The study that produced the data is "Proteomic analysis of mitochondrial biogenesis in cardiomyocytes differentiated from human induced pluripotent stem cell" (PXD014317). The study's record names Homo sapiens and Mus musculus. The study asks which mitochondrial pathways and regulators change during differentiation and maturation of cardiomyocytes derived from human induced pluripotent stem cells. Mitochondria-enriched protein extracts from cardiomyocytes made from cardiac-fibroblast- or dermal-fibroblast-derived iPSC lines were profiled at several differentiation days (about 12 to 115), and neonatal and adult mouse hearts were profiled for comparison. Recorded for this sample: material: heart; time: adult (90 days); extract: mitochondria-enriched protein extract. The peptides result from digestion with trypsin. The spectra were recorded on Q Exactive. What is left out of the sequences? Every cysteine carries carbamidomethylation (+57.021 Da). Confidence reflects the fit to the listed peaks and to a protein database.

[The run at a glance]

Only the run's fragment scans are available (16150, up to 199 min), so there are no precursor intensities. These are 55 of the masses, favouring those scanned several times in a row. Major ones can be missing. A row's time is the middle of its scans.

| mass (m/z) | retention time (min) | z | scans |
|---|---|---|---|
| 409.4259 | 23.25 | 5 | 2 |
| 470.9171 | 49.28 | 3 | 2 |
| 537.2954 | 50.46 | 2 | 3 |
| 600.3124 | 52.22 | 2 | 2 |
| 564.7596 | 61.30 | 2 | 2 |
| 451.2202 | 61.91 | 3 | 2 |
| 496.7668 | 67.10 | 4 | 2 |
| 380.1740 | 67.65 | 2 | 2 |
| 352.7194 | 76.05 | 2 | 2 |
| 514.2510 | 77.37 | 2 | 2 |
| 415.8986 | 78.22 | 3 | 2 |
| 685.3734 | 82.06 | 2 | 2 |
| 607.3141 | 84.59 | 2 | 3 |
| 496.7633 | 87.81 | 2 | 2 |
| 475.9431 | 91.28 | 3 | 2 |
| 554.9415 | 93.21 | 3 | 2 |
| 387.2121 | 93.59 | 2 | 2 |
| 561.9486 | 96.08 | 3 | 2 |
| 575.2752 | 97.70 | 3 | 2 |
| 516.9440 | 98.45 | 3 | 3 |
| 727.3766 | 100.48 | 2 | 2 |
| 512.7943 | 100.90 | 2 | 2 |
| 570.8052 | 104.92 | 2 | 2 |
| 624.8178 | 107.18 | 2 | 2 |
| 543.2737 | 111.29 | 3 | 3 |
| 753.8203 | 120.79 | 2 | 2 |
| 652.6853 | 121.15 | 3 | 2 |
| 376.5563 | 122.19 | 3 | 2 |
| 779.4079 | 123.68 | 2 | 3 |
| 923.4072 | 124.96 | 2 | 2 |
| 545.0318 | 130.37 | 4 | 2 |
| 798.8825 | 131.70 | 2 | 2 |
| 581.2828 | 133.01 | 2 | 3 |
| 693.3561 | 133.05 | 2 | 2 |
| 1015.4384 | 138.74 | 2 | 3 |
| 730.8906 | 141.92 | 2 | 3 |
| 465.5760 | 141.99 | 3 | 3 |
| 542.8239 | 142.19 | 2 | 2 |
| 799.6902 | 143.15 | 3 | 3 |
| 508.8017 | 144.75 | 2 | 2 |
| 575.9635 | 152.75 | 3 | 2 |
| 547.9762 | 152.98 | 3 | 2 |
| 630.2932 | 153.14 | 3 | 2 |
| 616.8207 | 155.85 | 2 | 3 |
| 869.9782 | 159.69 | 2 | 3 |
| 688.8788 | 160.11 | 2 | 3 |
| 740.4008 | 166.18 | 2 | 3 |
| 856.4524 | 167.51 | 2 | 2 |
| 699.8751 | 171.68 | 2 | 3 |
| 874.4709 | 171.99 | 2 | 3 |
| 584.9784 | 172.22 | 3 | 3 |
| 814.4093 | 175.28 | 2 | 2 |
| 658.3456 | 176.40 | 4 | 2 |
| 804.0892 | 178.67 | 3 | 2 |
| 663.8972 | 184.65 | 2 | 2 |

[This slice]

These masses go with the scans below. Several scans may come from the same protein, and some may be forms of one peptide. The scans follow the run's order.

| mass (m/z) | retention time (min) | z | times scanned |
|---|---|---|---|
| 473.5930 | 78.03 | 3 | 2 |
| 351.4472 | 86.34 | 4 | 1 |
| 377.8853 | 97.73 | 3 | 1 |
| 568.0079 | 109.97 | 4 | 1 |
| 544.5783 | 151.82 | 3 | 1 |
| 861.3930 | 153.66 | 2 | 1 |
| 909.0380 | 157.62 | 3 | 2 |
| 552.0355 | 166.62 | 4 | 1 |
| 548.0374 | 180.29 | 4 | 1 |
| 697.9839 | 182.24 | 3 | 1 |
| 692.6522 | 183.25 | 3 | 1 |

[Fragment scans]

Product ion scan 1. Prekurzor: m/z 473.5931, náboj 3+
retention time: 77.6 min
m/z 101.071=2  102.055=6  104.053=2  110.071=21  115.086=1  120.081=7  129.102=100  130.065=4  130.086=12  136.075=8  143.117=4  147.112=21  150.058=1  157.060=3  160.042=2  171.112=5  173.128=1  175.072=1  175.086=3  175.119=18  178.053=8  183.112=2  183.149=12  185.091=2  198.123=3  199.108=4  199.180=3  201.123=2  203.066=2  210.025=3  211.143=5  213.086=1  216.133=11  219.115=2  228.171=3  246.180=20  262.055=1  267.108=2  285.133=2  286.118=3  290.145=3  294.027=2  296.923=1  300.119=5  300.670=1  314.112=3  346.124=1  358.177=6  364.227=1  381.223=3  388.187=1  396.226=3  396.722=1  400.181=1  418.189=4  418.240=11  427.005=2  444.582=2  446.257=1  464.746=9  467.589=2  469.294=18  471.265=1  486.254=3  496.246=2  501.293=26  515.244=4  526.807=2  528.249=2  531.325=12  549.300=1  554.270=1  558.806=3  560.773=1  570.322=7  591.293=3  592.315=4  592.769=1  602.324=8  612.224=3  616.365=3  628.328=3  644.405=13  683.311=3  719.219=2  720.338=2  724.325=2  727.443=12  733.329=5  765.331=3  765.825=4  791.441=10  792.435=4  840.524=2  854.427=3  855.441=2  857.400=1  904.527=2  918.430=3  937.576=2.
Fragment ions:
* 104.053 = immonium M
* 175.119 = y1
* 198.123 = b2-H2O
* 199.108 = b2-NH3
* 216.133 = b2
* 290.145 = y2
* 300.119 = internal SDP
* 358.177 = internal PIM[+15.9949]
* 364.227 = y6-CH4SO++
* 388.187 = b7++
* 396.226 = y6++
* 400.181 = b4-H2O
* 418.189 = b4
* 418.240 = y3
* 444.582 = y11+++
* 467.589 = precursor-H2O+++
* 469.294 = y8-CH4SO++
* 471.265 = internal PIM[+15.9949]L
* 501.293 = y8++
* 515.244 = b5
* 526.807 = y9-CH4SO++
* 531.325 = y4
* 558.806 = y9++
* 570.322 = y10-CH4SO++
* 602.324 = y10++
* 628.328 = b6
* 644.405 = y5
* 727.443 = y6-CH4SO
* 791.441 = y6
* 840.524 = y7-CH4SO
* 904.527 = y7
* 937.576 = y8-CH4SO
Call: SKSDPIM[+15.9949]LLKDR (0.99)
Protein: Pyruvate dehydrogenase E1 component subunit alpha, somatic form, mitochondrial (Pdha1, P35486)

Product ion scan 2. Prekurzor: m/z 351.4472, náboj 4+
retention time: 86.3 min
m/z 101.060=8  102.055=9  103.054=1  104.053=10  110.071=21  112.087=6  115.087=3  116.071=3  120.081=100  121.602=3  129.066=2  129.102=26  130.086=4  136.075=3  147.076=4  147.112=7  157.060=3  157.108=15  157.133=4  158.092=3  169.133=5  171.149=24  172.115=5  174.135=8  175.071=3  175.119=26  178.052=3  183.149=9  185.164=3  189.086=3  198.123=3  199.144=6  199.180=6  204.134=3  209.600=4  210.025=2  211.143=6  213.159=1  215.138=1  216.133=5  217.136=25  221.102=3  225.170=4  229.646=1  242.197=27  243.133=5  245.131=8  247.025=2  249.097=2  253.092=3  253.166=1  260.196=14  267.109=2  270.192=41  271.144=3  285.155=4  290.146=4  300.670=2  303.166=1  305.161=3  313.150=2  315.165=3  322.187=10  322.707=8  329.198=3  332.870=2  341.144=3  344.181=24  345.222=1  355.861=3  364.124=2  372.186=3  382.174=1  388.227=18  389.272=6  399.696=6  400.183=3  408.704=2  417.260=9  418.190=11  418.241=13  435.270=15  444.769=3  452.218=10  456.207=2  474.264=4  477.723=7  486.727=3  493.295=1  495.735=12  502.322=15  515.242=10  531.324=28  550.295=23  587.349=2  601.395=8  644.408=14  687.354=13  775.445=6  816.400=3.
Against scan 1, the neutral mass is about 16.00 Da lighter. Recurring here: that scan's b2, b4, b5, y1, y2, y3, y4 and y5. Shifted by that mass, divided by the ion's charge: scan 1's y6 to 775.445, y6++ to 388.227, y8++ to 493.295.
Fragment ions:
* 104.053 = immonium M
* 112.087 = immonium R-NH3
* 157.108 = y1-H2O
* 158.092 = y1-NH3
* 175.119 = y1
* 198.123 = b2-H2O
* 209.600 = b4++
* 216.133 = b2
* 285.155 = b3-H2O
* 290.146 = y2
* 303.166 = b3
* 322.707 = y5++
* 329.198 = y8+++
* 388.227 = y6++
* 400.183 = b4-H2O
* 418.190 = b4
* 418.241 = y3
* 444.769 = y7++
* 493.295 = y8++
* 515.242 = b5
* 531.324 = y4
* 644.408 = y5
* 775.445 = y6
Call: SKSDPIMLLKDR (0.99)
Protein: Pyruvate dehydrogenase E1 component subunit alpha, somatic form, mitochondrial (Pdha1, P35486)
Further peaks fit a co-eluting peptide: RIFSSEHDIFR (4+), giving b2 270.192, y2 322.187, b3 417.260, y3 435.270, y4 550.295, y5 687.354, y6 816.400

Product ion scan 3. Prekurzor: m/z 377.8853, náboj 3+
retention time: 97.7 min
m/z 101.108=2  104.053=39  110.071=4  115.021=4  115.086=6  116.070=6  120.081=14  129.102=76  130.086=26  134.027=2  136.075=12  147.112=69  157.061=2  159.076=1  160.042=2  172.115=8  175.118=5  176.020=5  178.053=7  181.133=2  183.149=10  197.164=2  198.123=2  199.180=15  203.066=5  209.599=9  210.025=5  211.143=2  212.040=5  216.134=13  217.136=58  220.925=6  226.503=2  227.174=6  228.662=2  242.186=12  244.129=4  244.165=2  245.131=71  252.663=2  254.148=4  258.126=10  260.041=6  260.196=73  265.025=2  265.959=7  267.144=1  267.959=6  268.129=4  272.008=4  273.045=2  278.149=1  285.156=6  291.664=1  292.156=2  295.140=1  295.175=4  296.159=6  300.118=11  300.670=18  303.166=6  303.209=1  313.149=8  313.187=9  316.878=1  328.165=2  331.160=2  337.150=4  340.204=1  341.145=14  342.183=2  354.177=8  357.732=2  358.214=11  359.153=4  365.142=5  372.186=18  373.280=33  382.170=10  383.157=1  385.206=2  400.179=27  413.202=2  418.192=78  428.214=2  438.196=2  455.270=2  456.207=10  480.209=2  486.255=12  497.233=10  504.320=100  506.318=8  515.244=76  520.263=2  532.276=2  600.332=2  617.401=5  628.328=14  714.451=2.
Relative to scan 2, the neutral mass is about 271.13 Da lighter. Shared peaks include scan 2's b2, b3, b4, b4++ and b5. Moved by the same mass, divided by the ion's charge: that scan's y3 to 147.112 (y1 here), y4 to 260.196 (y2 here), y5 to 373.280 (y3 here), y6 to 504.320 (y4 here), y6++ to 252.663 (y4++ here).
Fragment ions:
* 101.108 = immonium K
* 104.053 = immonium M
* 129.102 = y1-H2O
* 130.086 = y1-NH3
* 147.112 = y1
* 183.149 = internal PI-CO
* 198.123 = b2-H2O
* 199.180 = internal LL-CO
* 203.066 = internal SD
* 209.599 = b4++
* 211.143 = internal PI
* 216.134 = b2
* 217.136 = internal IM-CO
* 227.174 = internal LL
* 242.186 = y2-H2O
* 245.131 = internal IM
* 252.663 = y4++
* 258.126 = b5++
* 260.196 = y2
* 285.156 = b3-H2O
* 300.118 = internal SDP
* 303.166 = b3
* 313.149 = internal KSD-H2O
* 331.160 = internal KSD
* 342.183 = internal PIM
* 357.732 = y6++
* 358.214 = internal IML
* 373.280 = y3
* 400.179 = b4-H2O
* 413.202 = internal SDPI
* 418.192 = b4
* 428.214 = b8-NH3++
* 455.270 = internal PIML
* 497.233 = b5-H2O
* 504.320 = y4
* 515.244 = b5
* 600.332 = a6
* 617.401 = y5
* 628.328 = b6
* 714.451 = y6
Call: SKSDPIMLLK (0.99)
Protein: Pyruvate dehydrogenase E1 component subunit alpha, somatic form, mitochondrial (Pdha1, P35486)

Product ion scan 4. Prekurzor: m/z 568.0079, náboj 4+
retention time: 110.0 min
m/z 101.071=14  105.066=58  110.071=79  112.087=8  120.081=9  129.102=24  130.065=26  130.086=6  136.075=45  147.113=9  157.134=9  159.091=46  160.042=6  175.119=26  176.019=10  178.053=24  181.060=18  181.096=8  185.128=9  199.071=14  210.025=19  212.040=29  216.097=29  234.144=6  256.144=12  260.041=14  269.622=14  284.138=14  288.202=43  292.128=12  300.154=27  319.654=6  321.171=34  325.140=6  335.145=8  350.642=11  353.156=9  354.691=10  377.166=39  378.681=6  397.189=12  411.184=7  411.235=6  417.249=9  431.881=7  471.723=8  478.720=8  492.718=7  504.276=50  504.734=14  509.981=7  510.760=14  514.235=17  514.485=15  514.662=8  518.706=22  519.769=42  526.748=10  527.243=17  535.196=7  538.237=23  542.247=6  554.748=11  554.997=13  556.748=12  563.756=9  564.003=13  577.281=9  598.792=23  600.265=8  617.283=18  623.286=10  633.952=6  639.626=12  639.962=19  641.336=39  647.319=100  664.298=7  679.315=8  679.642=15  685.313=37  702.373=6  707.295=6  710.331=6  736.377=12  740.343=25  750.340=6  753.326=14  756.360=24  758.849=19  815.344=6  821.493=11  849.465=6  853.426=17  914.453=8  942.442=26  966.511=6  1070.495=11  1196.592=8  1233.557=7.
Fragment ions:
* 101.071 = immonium Q
* 110.071 = immonium H
* 112.087 = immonium R-NH3
* 136.075 = immonium Y
* 159.091 = immonium W
* 175.119 = y1
* 199.071 = b2-NH3
* 216.097 = b2
* 256.144 = internal PW-CO
* 284.138 = internal PW
* 288.202 = y2
* 292.128 = internal YQ
* 319.654 = b5++
* 321.171 = y5++
* 335.145 = b3-H2O
* 353.156 = b3
* 377.166 = b6++
* 378.681 = y6++
* 417.249 = y3
* 471.723 = y7++
* 504.276 = y4
* 514.235 = y15++++
* 514.485 = y15++++ 13C
* 526.748 = y8-H2O++
* 527.243 = y8-NH3++
* 538.237 = internal HERD
* 563.756 = precursor-NH3++++
* 564.003 = precursor-NH3++++ 13C
* 600.265 = b9++
* 617.283 = y9++
* 639.626 = y14+++
* 639.962 = y14+++ 13C
* 641.336 = y5
* 664.298 = b10++
* 685.313 = y15+++
* 710.331 = y10++
* 750.340 = y11-NH3++
* 753.326 = b6
* 756.360 = y6
* 758.849 = y11++
* 942.442 = y7
* 1070.495 = y8
* 1233.557 = y9
Call: SQHERDPWYQWDHSELR (0.99)
Protein: NADH dehydrogenase [ubiquinone] 1 beta subcomplex subunit 8, mitochondrial (Ndufb8, Q9D6J5)
Further peaks fit a co-eluting peptide: DNGKHALIIYDDLSK (3+), giving y1 147.113, y2 234.144, y5 577.281, b6 623.286, y6 740.343, y7 853.426, y8 966.511

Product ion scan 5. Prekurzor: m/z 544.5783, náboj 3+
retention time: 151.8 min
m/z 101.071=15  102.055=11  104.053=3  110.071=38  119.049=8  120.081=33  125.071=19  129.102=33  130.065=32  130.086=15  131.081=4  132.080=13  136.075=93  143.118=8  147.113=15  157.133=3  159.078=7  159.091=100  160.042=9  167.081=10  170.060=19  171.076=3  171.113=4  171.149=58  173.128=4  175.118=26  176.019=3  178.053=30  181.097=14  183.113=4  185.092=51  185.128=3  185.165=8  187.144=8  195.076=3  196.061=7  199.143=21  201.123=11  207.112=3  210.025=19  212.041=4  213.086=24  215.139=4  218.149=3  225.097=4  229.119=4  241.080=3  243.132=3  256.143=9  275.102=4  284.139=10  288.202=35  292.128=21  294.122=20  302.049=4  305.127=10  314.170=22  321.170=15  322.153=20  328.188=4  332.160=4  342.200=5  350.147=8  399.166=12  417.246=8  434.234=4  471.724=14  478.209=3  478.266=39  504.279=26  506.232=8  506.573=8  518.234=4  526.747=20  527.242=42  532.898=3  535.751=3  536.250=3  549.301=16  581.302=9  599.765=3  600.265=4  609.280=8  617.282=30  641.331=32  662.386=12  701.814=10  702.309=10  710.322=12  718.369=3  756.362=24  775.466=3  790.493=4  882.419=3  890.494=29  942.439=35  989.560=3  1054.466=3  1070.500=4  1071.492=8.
Against scan 4, this peptide measures about 637.29 Da lighter. Recurring here: that scan's y5, y5++, y6, y7, y7++, y8, y9++ and y10++.
Fragment ions:
* 101.071 = immonium Q
* 102.055 = immonium E
* 110.071 = immonium H
* 136.075 = immonium Y
* 159.091 = immonium W
* 175.118 = y1
* 185.092 = a2
* 195.076 = b2-H2O
* 213.086 = b2
* 215.139 = internal EL-CO
* 225.097 = internal HS
* 243.132 = internal EL
* 256.143 = internal PW-CO
* 284.139 = internal PW
* 288.202 = y2
* 292.128 = internal YQ
* 321.170 = y5++
* 322.153 = internal WY-CO
* 350.147 = internal WY
* 399.166 = b3
* 417.246 = y3
* 471.724 = y7++
* 478.209 = internal WYQ
* 504.279 = y4
* 506.232 = y11+++
* 526.747 = y8-H2O++
* 527.242 = y8-NH3++
* 535.751 = y8++
* 536.250 = y8++ 13C
* 617.282 = y9++
* 641.331 = y5
* 701.814 = y10-NH3++
* 702.309 = y10-NH3++ 13C
* 710.322 = y10++
* 756.362 = y6
* 942.439 = y7
* 1070.500 = y8
Call: DPWYQWDHSELR (0.99)
Protein: NADH dehydrogenase [ubiquinone] 1 beta subcomplex subunit 8, mitochondrial (Ndufb8, Q9D6J5)
Further peaks fit a co-eluting peptide: VVDLLAPYAK (2+), giving y1 147.113, b2 199.143, y2 218.149, b3 314.170, y4 478.266, y5 549.301, y6 662.386, y7 775.466, y8 890.494, y9 989.560

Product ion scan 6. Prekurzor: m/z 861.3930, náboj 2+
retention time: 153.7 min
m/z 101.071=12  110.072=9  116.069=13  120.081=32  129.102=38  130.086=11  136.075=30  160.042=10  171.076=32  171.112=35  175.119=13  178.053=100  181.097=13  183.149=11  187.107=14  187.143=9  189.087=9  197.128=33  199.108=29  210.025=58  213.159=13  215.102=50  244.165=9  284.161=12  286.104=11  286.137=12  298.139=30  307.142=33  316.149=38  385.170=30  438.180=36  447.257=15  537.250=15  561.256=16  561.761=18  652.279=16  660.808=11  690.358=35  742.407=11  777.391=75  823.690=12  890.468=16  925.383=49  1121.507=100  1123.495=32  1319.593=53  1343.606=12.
Fragment ions:
* 129.102 = y1-H2O
* 130.086 = y1-NH3
* 187.107 = a2
* 215.102 = b2
* 284.161 = internal PVS
* 286.137 = internal TSP
* 298.139 = b3-H2O
* 307.142 = y2
* 316.149 = b3
* 385.170 = b4-H2O
* 438.180 = y3
* 537.250 = y4
* 561.256 = y9++
* 561.761 = y9++ 13C
* 652.279 = y5
* 925.383 = y7
* 1121.507 = y9
Call: VDTSPTPVSWDVMCK (0.99)
Protein: NADH dehydrogenase [ubiquinone] 1 beta subcomplex subunit 8, mitochondrial (Ndufb8, Q9D6J5)

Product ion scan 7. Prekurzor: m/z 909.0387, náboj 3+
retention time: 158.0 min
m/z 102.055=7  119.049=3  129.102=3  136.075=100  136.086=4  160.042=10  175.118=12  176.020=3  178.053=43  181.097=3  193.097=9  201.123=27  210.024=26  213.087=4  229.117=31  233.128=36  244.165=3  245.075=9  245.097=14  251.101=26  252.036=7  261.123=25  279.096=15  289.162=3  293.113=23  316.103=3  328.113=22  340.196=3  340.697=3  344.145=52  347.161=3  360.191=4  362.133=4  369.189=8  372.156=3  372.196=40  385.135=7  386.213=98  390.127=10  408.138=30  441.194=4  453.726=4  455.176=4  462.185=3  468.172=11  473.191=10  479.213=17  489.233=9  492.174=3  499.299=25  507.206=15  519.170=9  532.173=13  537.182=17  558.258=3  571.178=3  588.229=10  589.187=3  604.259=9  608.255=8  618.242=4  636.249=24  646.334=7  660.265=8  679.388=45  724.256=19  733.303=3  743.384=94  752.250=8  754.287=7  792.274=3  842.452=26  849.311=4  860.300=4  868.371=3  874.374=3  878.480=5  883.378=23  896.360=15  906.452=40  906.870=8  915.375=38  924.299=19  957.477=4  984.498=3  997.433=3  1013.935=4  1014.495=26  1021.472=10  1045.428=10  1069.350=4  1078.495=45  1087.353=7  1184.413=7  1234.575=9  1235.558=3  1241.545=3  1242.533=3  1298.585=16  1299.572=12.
Fragment ions:
* 102.055 = immonium E
* 136.075 = immonium Y
* 175.118 = y1
* 201.123 = a2
* 213.087 = internal PD
* 229.117 = b2
* 233.128 = internal PY-CO
* 245.075 = internal ED
* 245.097 = internal PM[+15.9949]
* 251.101 = internal DY-CO
* 261.123 = internal PY
* 279.096 = internal DY
* 289.162 = y2
* 293.113 = internal YE
* 328.113 = internal PDD
* 340.196 = y6-CH4SO++
* 344.145 = b3
* 369.189 = y3-NH3
* 372.196 = y6++
* 385.135 = internal PDDG
* 386.213 = y3
* 390.127 = internal EDY-H2O
* 408.138 = internal EDY
* 453.726 = y7++
* 479.213 = a4
* 499.299 = y4
* 507.206 = b4
* 537.182 = internal EDYE
* 588.229 = internal PYPDD
* 589.187 = internal PDDGM[+15.9949]G
* 608.255 = a5
* 618.242 = b5-H2O
* 636.249 = b5
* 646.334 = y5
* 679.388 = y6-CH4SO
* 733.303 = b6
* 743.384 = y6
* 842.452 = y7-CH4SO
* 868.371 = a7
* 883.378 = y16-CH4SO++
* 896.360 = b7
* 906.452 = y7
* 906.870 = y16-NH3++
* 915.375 = y16++
* 957.477 = y8-CH4SO
* 1014.495 = y9-CH4SO
* 1021.472 = y8
* 1045.428 = y18++
* 1078.495 = y9
* 1234.575 = y11-CH4SO
* 1241.545 = y10
* 1298.585 = y11
Call: VEDYEPYPDDGM[+15.9949]GYGDYPM[+15.9949]LPNR (0.99)
Protein: NADH dehydrogenase [ubiquinone] 1 beta subcomplex subunit 8, mitochondrial (Ndufb8, Q9D6J5)

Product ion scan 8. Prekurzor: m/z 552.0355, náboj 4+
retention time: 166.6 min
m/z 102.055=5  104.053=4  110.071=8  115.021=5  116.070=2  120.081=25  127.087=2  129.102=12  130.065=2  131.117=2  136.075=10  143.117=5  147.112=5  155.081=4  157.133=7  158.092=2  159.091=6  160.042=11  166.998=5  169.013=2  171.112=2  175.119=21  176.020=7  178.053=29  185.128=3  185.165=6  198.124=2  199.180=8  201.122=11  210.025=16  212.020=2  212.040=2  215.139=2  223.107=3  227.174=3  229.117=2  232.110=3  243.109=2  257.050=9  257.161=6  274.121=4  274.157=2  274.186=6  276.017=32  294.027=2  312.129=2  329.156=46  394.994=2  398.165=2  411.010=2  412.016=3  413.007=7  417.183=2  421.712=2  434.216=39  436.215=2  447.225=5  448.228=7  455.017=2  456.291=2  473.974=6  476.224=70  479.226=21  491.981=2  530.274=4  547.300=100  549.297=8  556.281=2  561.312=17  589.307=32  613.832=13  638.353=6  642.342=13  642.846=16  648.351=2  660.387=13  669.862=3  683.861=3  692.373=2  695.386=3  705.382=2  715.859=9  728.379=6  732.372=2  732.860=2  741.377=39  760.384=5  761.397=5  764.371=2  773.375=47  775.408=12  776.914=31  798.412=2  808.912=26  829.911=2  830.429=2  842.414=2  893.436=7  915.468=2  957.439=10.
Fragment ions:
* 104.053 = immonium M
* 120.081 = immonium F
* 127.087 = internal PG-CO
* 143.117 = internal GL-CO
* 155.081 = internal PG
* 158.092 = y1-NH3
* 171.112 = internal GL
* 175.119 = y1
* 199.180 = internal IL-CO
* 201.122 = internal DI-CO
* 227.174 = internal IL
* 229.117 = internal DI
* 257.161 = y2-NH3
* 274.121 = internal LC
* 274.157 = y4++
* 274.186 = y2
* 312.129 = b3-NH3
* 329.156 = b3
* 434.216 = y3
* 448.228 = a4
* 476.224 = b4
* 530.274 = y4-NH3
* 547.300 = y4
* 561.312 = a5
* 589.307 = b5
* 613.832 = b11++
* 642.342 = b12++
* 642.846 = b12++ 13C
* 660.387 = y5
* 715.859 = b13++
* 760.384 = y13++
* 764.371 = b14-H2O++
* 773.375 = b14++
* 775.408 = y6
* 776.914 = y14-CH4SO++
* 808.912 = y14++
* 829.911 = b15++
* 915.468 = y8-CH4SO
Call: RGDFIPGLRVDGM[+15.9949]DILCVR (0.99)
Protein: Pyruvate dehydrogenase E1 component subunit alpha, somatic form, mitochondrial (Pdha1, P35486)

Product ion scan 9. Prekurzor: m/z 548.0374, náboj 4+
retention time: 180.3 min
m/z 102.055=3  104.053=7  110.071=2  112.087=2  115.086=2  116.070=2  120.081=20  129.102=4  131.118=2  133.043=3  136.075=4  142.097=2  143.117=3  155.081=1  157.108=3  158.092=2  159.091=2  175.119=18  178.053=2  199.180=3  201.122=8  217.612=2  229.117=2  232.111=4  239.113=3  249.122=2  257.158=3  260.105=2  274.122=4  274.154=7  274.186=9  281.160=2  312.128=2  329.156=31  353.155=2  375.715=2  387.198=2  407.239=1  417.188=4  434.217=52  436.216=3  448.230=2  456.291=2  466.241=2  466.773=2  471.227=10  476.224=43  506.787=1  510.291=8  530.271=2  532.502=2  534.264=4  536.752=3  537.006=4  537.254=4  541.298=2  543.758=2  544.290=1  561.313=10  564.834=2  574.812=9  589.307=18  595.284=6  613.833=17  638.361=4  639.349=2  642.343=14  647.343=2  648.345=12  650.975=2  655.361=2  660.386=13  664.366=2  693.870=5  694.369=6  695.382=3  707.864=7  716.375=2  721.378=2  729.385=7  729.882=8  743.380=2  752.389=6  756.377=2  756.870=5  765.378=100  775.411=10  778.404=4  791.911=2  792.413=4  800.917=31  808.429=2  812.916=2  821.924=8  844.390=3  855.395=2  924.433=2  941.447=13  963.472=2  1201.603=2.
Relative to scan 8, this peptide measures about 15.99 Da lighter. Shared peaks include scan 8's b11++, b12++, y1, y2, y3, y4++, y5 and y6. Shifted by that mass, divided by the ion's charge: scan 8's b13++ to 707.864, b14++ to 765.378, b15++ to 821.924, y13++ to 752.389, y14++ to 800.917.
Fragment ions:
* 104.053 = immonium M
* 112.087 = immonium R-NH3
* 120.081 = immonium F
* 133.043 = immonium C(cam)
* 155.081 = internal PG
* 157.108 = y1-H2O
* 158.092 = y1-NH3
* 175.119 = y1
* 201.122 = internal DI-CO
* 217.612 = y3++
* 229.117 = internal DI
* 232.111 = internal CV-CO
* 257.158 = y2-NH3
* 260.105 = internal CV
* 274.122 = internal LC
* 274.154 = y4++
* 274.186 = y2
* 312.128 = b3-NH3
* 329.156 = b3
* 417.188 = y3-NH3
* 434.217 = y3
* 448.230 = a4
* 476.224 = b4
* 506.787 = b9++
* 530.271 = y4-NH3
* 561.313 = a5
* 589.307 = b5
* 613.833 = b11++
* 638.361 = internal PGLRVD
* 642.343 = b12++
* 660.386 = y5
* 707.864 = b13++
* 743.380 = b7
* 752.389 = y13++
* 756.377 = b14-H2O++
* 756.870 = b14-NH3++
* 765.378 = b14++
* 775.411 = y6
* 791.911 = y14-H2O++
* 792.413 = y14-H2O++ 13C
* 800.917 = y14++
* 812.916 = b15-H2O++
* 821.924 = b15++
* 963.472 = y8
Call: RGDFIPGLRVDGMDILCVR (0.99)
Protein: Pyruvate dehydrogenase E1 component subunit alpha, somatic form, mitochondrial (Pdha1, P35486)

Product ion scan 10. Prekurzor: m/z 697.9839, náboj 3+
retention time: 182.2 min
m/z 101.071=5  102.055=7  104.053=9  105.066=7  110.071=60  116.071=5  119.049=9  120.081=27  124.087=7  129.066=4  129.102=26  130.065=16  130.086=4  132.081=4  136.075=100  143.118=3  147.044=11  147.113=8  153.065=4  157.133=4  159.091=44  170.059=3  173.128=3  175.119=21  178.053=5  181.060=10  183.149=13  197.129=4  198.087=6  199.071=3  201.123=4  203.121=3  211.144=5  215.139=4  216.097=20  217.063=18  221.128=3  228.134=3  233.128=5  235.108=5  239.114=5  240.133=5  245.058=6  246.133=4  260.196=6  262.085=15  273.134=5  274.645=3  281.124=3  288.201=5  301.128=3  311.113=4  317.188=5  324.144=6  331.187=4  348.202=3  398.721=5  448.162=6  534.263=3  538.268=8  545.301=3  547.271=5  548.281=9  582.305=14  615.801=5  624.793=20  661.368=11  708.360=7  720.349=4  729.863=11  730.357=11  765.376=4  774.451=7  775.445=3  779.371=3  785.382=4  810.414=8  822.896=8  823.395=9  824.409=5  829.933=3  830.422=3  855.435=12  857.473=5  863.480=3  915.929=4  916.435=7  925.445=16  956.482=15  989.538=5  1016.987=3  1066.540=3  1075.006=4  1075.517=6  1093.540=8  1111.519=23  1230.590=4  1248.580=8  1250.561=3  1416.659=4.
Fragment ions:
* 102.055 = immonium E
* 104.053 = immonium M
* 110.071 = immonium H
* 136.075 = immonium Y
* 159.091 = immonium W
* 175.119 = y1
* 183.149 = internal PI-CO
* 198.087 = b2-CH4SO
* 211.144 = internal PI
* 245.058 = b2-NH3
* 262.085 = b2
* 273.134 = internal NW-CO
* 288.201 = y2
* 301.128 = internal NW
* 324.144 = internal HW
* 348.202 = internal PIH
* 448.162 = b3
* 582.305 = y4
* 624.793 = y9++
* 729.863 = y11++
* 785.382 = y12-H2O++
* 810.414 = y6
* 822.896 = y13++
* 823.395 = y13++ 13C
* 915.929 = y14++
* 916.435 = y14++ 13C
* 925.445 = y7
* 1111.519 = y8
* 1248.580 = y9
Call: M[+15.9949]NWGEPIHWDLDMYIR (0.99)
Protein: NADH dehydrogenase [ubiquinone] 1 beta subcomplex subunit 8, mitochondrial (Ndufb8, Q9D6J5)

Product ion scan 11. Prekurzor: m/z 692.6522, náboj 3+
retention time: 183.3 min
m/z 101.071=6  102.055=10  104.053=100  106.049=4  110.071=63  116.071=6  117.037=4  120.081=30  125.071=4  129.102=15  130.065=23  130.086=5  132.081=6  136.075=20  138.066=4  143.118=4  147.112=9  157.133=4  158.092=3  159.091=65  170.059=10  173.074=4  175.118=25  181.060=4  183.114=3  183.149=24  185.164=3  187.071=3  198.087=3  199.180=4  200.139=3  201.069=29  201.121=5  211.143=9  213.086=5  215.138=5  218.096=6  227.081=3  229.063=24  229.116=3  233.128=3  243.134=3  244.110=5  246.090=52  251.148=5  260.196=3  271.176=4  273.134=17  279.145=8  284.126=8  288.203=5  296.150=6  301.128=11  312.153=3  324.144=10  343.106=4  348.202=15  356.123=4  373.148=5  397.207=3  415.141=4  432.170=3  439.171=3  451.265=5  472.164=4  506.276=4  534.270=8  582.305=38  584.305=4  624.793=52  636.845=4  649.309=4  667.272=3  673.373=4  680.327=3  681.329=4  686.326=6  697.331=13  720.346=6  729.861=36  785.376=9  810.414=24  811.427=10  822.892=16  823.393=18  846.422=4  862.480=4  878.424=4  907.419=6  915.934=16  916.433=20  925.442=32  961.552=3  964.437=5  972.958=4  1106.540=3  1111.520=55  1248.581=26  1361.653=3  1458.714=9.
Relative to scan 10, the neutral mass is about 16.00 Da lighter. The peaks in common include that scan's y6, y7, y8, y9, y9++, y11++, y13++ and y14++. Moved by the same mass: scan 10's b2 to 246.090, b3 to 432.170.
Fragment ions:
* 102.055 = immonium E
* 104.053 = immonium M
* 110.071 = immonium H
* 136.075 = immonium Y
* 158.092 = y1-NH3
* 159.091 = immonium W
* 175.118 = y1
* 183.149 = internal PI-CO
* 187.071 = internal GE
* 201.121 = internal DL-CO
* 211.143 = internal PI
* 218.096 = a2
* 229.063 = b2-NH3
* 229.116 = internal DL
* 244.110 = internal WG
* 246.090 = b2
* 251.148 = internal IH
* 271.176 = y2-NH3
* 273.134 = internal NW-CO
* 284.126 = internal GEP
* 288.203 = y2
* 296.150 = internal HW-CO
* 301.128 = internal NW
* 324.144 = internal HW
* 348.202 = internal PIH
* 373.148 = internal WGE
* 397.207 = internal GEPI
* 415.141 = b3-NH3
* 432.170 = b3
* 439.171 = internal HWD
* 451.265 = y3
* 472.164 = b4-NH3
* 582.305 = y4
* 624.793 = y9++
* 649.309 = internal PIHWD
* 681.329 = y10++
* 697.331 = y5
* 729.861 = y11++
* 785.376 = y12-H2O++
* 810.414 = y6
* 822.892 = y13++
* 823.393 = y13++ 13C
* 915.934 = y14++
* 916.433 = y14++ 13C
* 925.442 = y7
* 964.437 = y15-NH3++
* 972.958 = y15++
* 1111.520 = y8
* 1248.581 = y9
* 1361.653 = y10
* 1458.714 = y11
Call: MNWGEPIHWDLDMYIR (0.99)
Protein: NADH dehydrogenase [ubiquinone] 1 beta subcomplex subunit 8, mitochondrial (Ndufb8, Q9D6J5)

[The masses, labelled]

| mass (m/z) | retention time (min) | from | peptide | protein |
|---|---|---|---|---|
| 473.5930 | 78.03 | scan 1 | SKSDPIM[+15.9949]LLKDR | Pdha1 |
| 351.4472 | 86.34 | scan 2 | SKSDPIMLLKDR | Pdha1 |
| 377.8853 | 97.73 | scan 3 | SKSDPIMLLK | Pdha1 |
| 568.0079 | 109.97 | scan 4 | SQHERDPWYQWDHSELR | Ndufb8 |
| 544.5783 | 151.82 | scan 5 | DPWYQWDHSELR | Ndufb8 |
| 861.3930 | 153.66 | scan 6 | VDTSPTPVSWDVMCK | Ndufb8 |
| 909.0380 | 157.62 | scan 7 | VEDYEPYPDDGM[+15.9949]GYGDYPM[+15.9949]LPNR | Ndufb8 |
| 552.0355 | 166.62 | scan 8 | RGDFIPGLRVDGM[+15.9949]DILCVR | Pdha1 |
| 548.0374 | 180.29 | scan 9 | RGDFIPGLRVDGMDILCVR | Pdha1 |
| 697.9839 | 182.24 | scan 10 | M[+15.9949]NWGEPIHWDLDMYIR | Ndufb8 |
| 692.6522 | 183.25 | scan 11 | MNWGEPIHWDLDMYIR | Ndufb8 |

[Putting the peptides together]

- Scans 1, 2, 3, 8 and 9: 3 peptides of Pyruvate dehydrogenase E1 component subunit alpha, somatic form, mitochondrial (Pdha1, P35486). These scans cover residues 245-263 and 312-323 of its 390 residues.
- Scans 4, 5, 6, 7, 10 and 11: 5 peptides of NADH dehydrogenase [ubiquinone] 1 beta subcomplex subunit 8, mitochondrial (Ndufb8, Q9D6J5). These scans cover residues 59-114 and 117-131 of its 186 residues.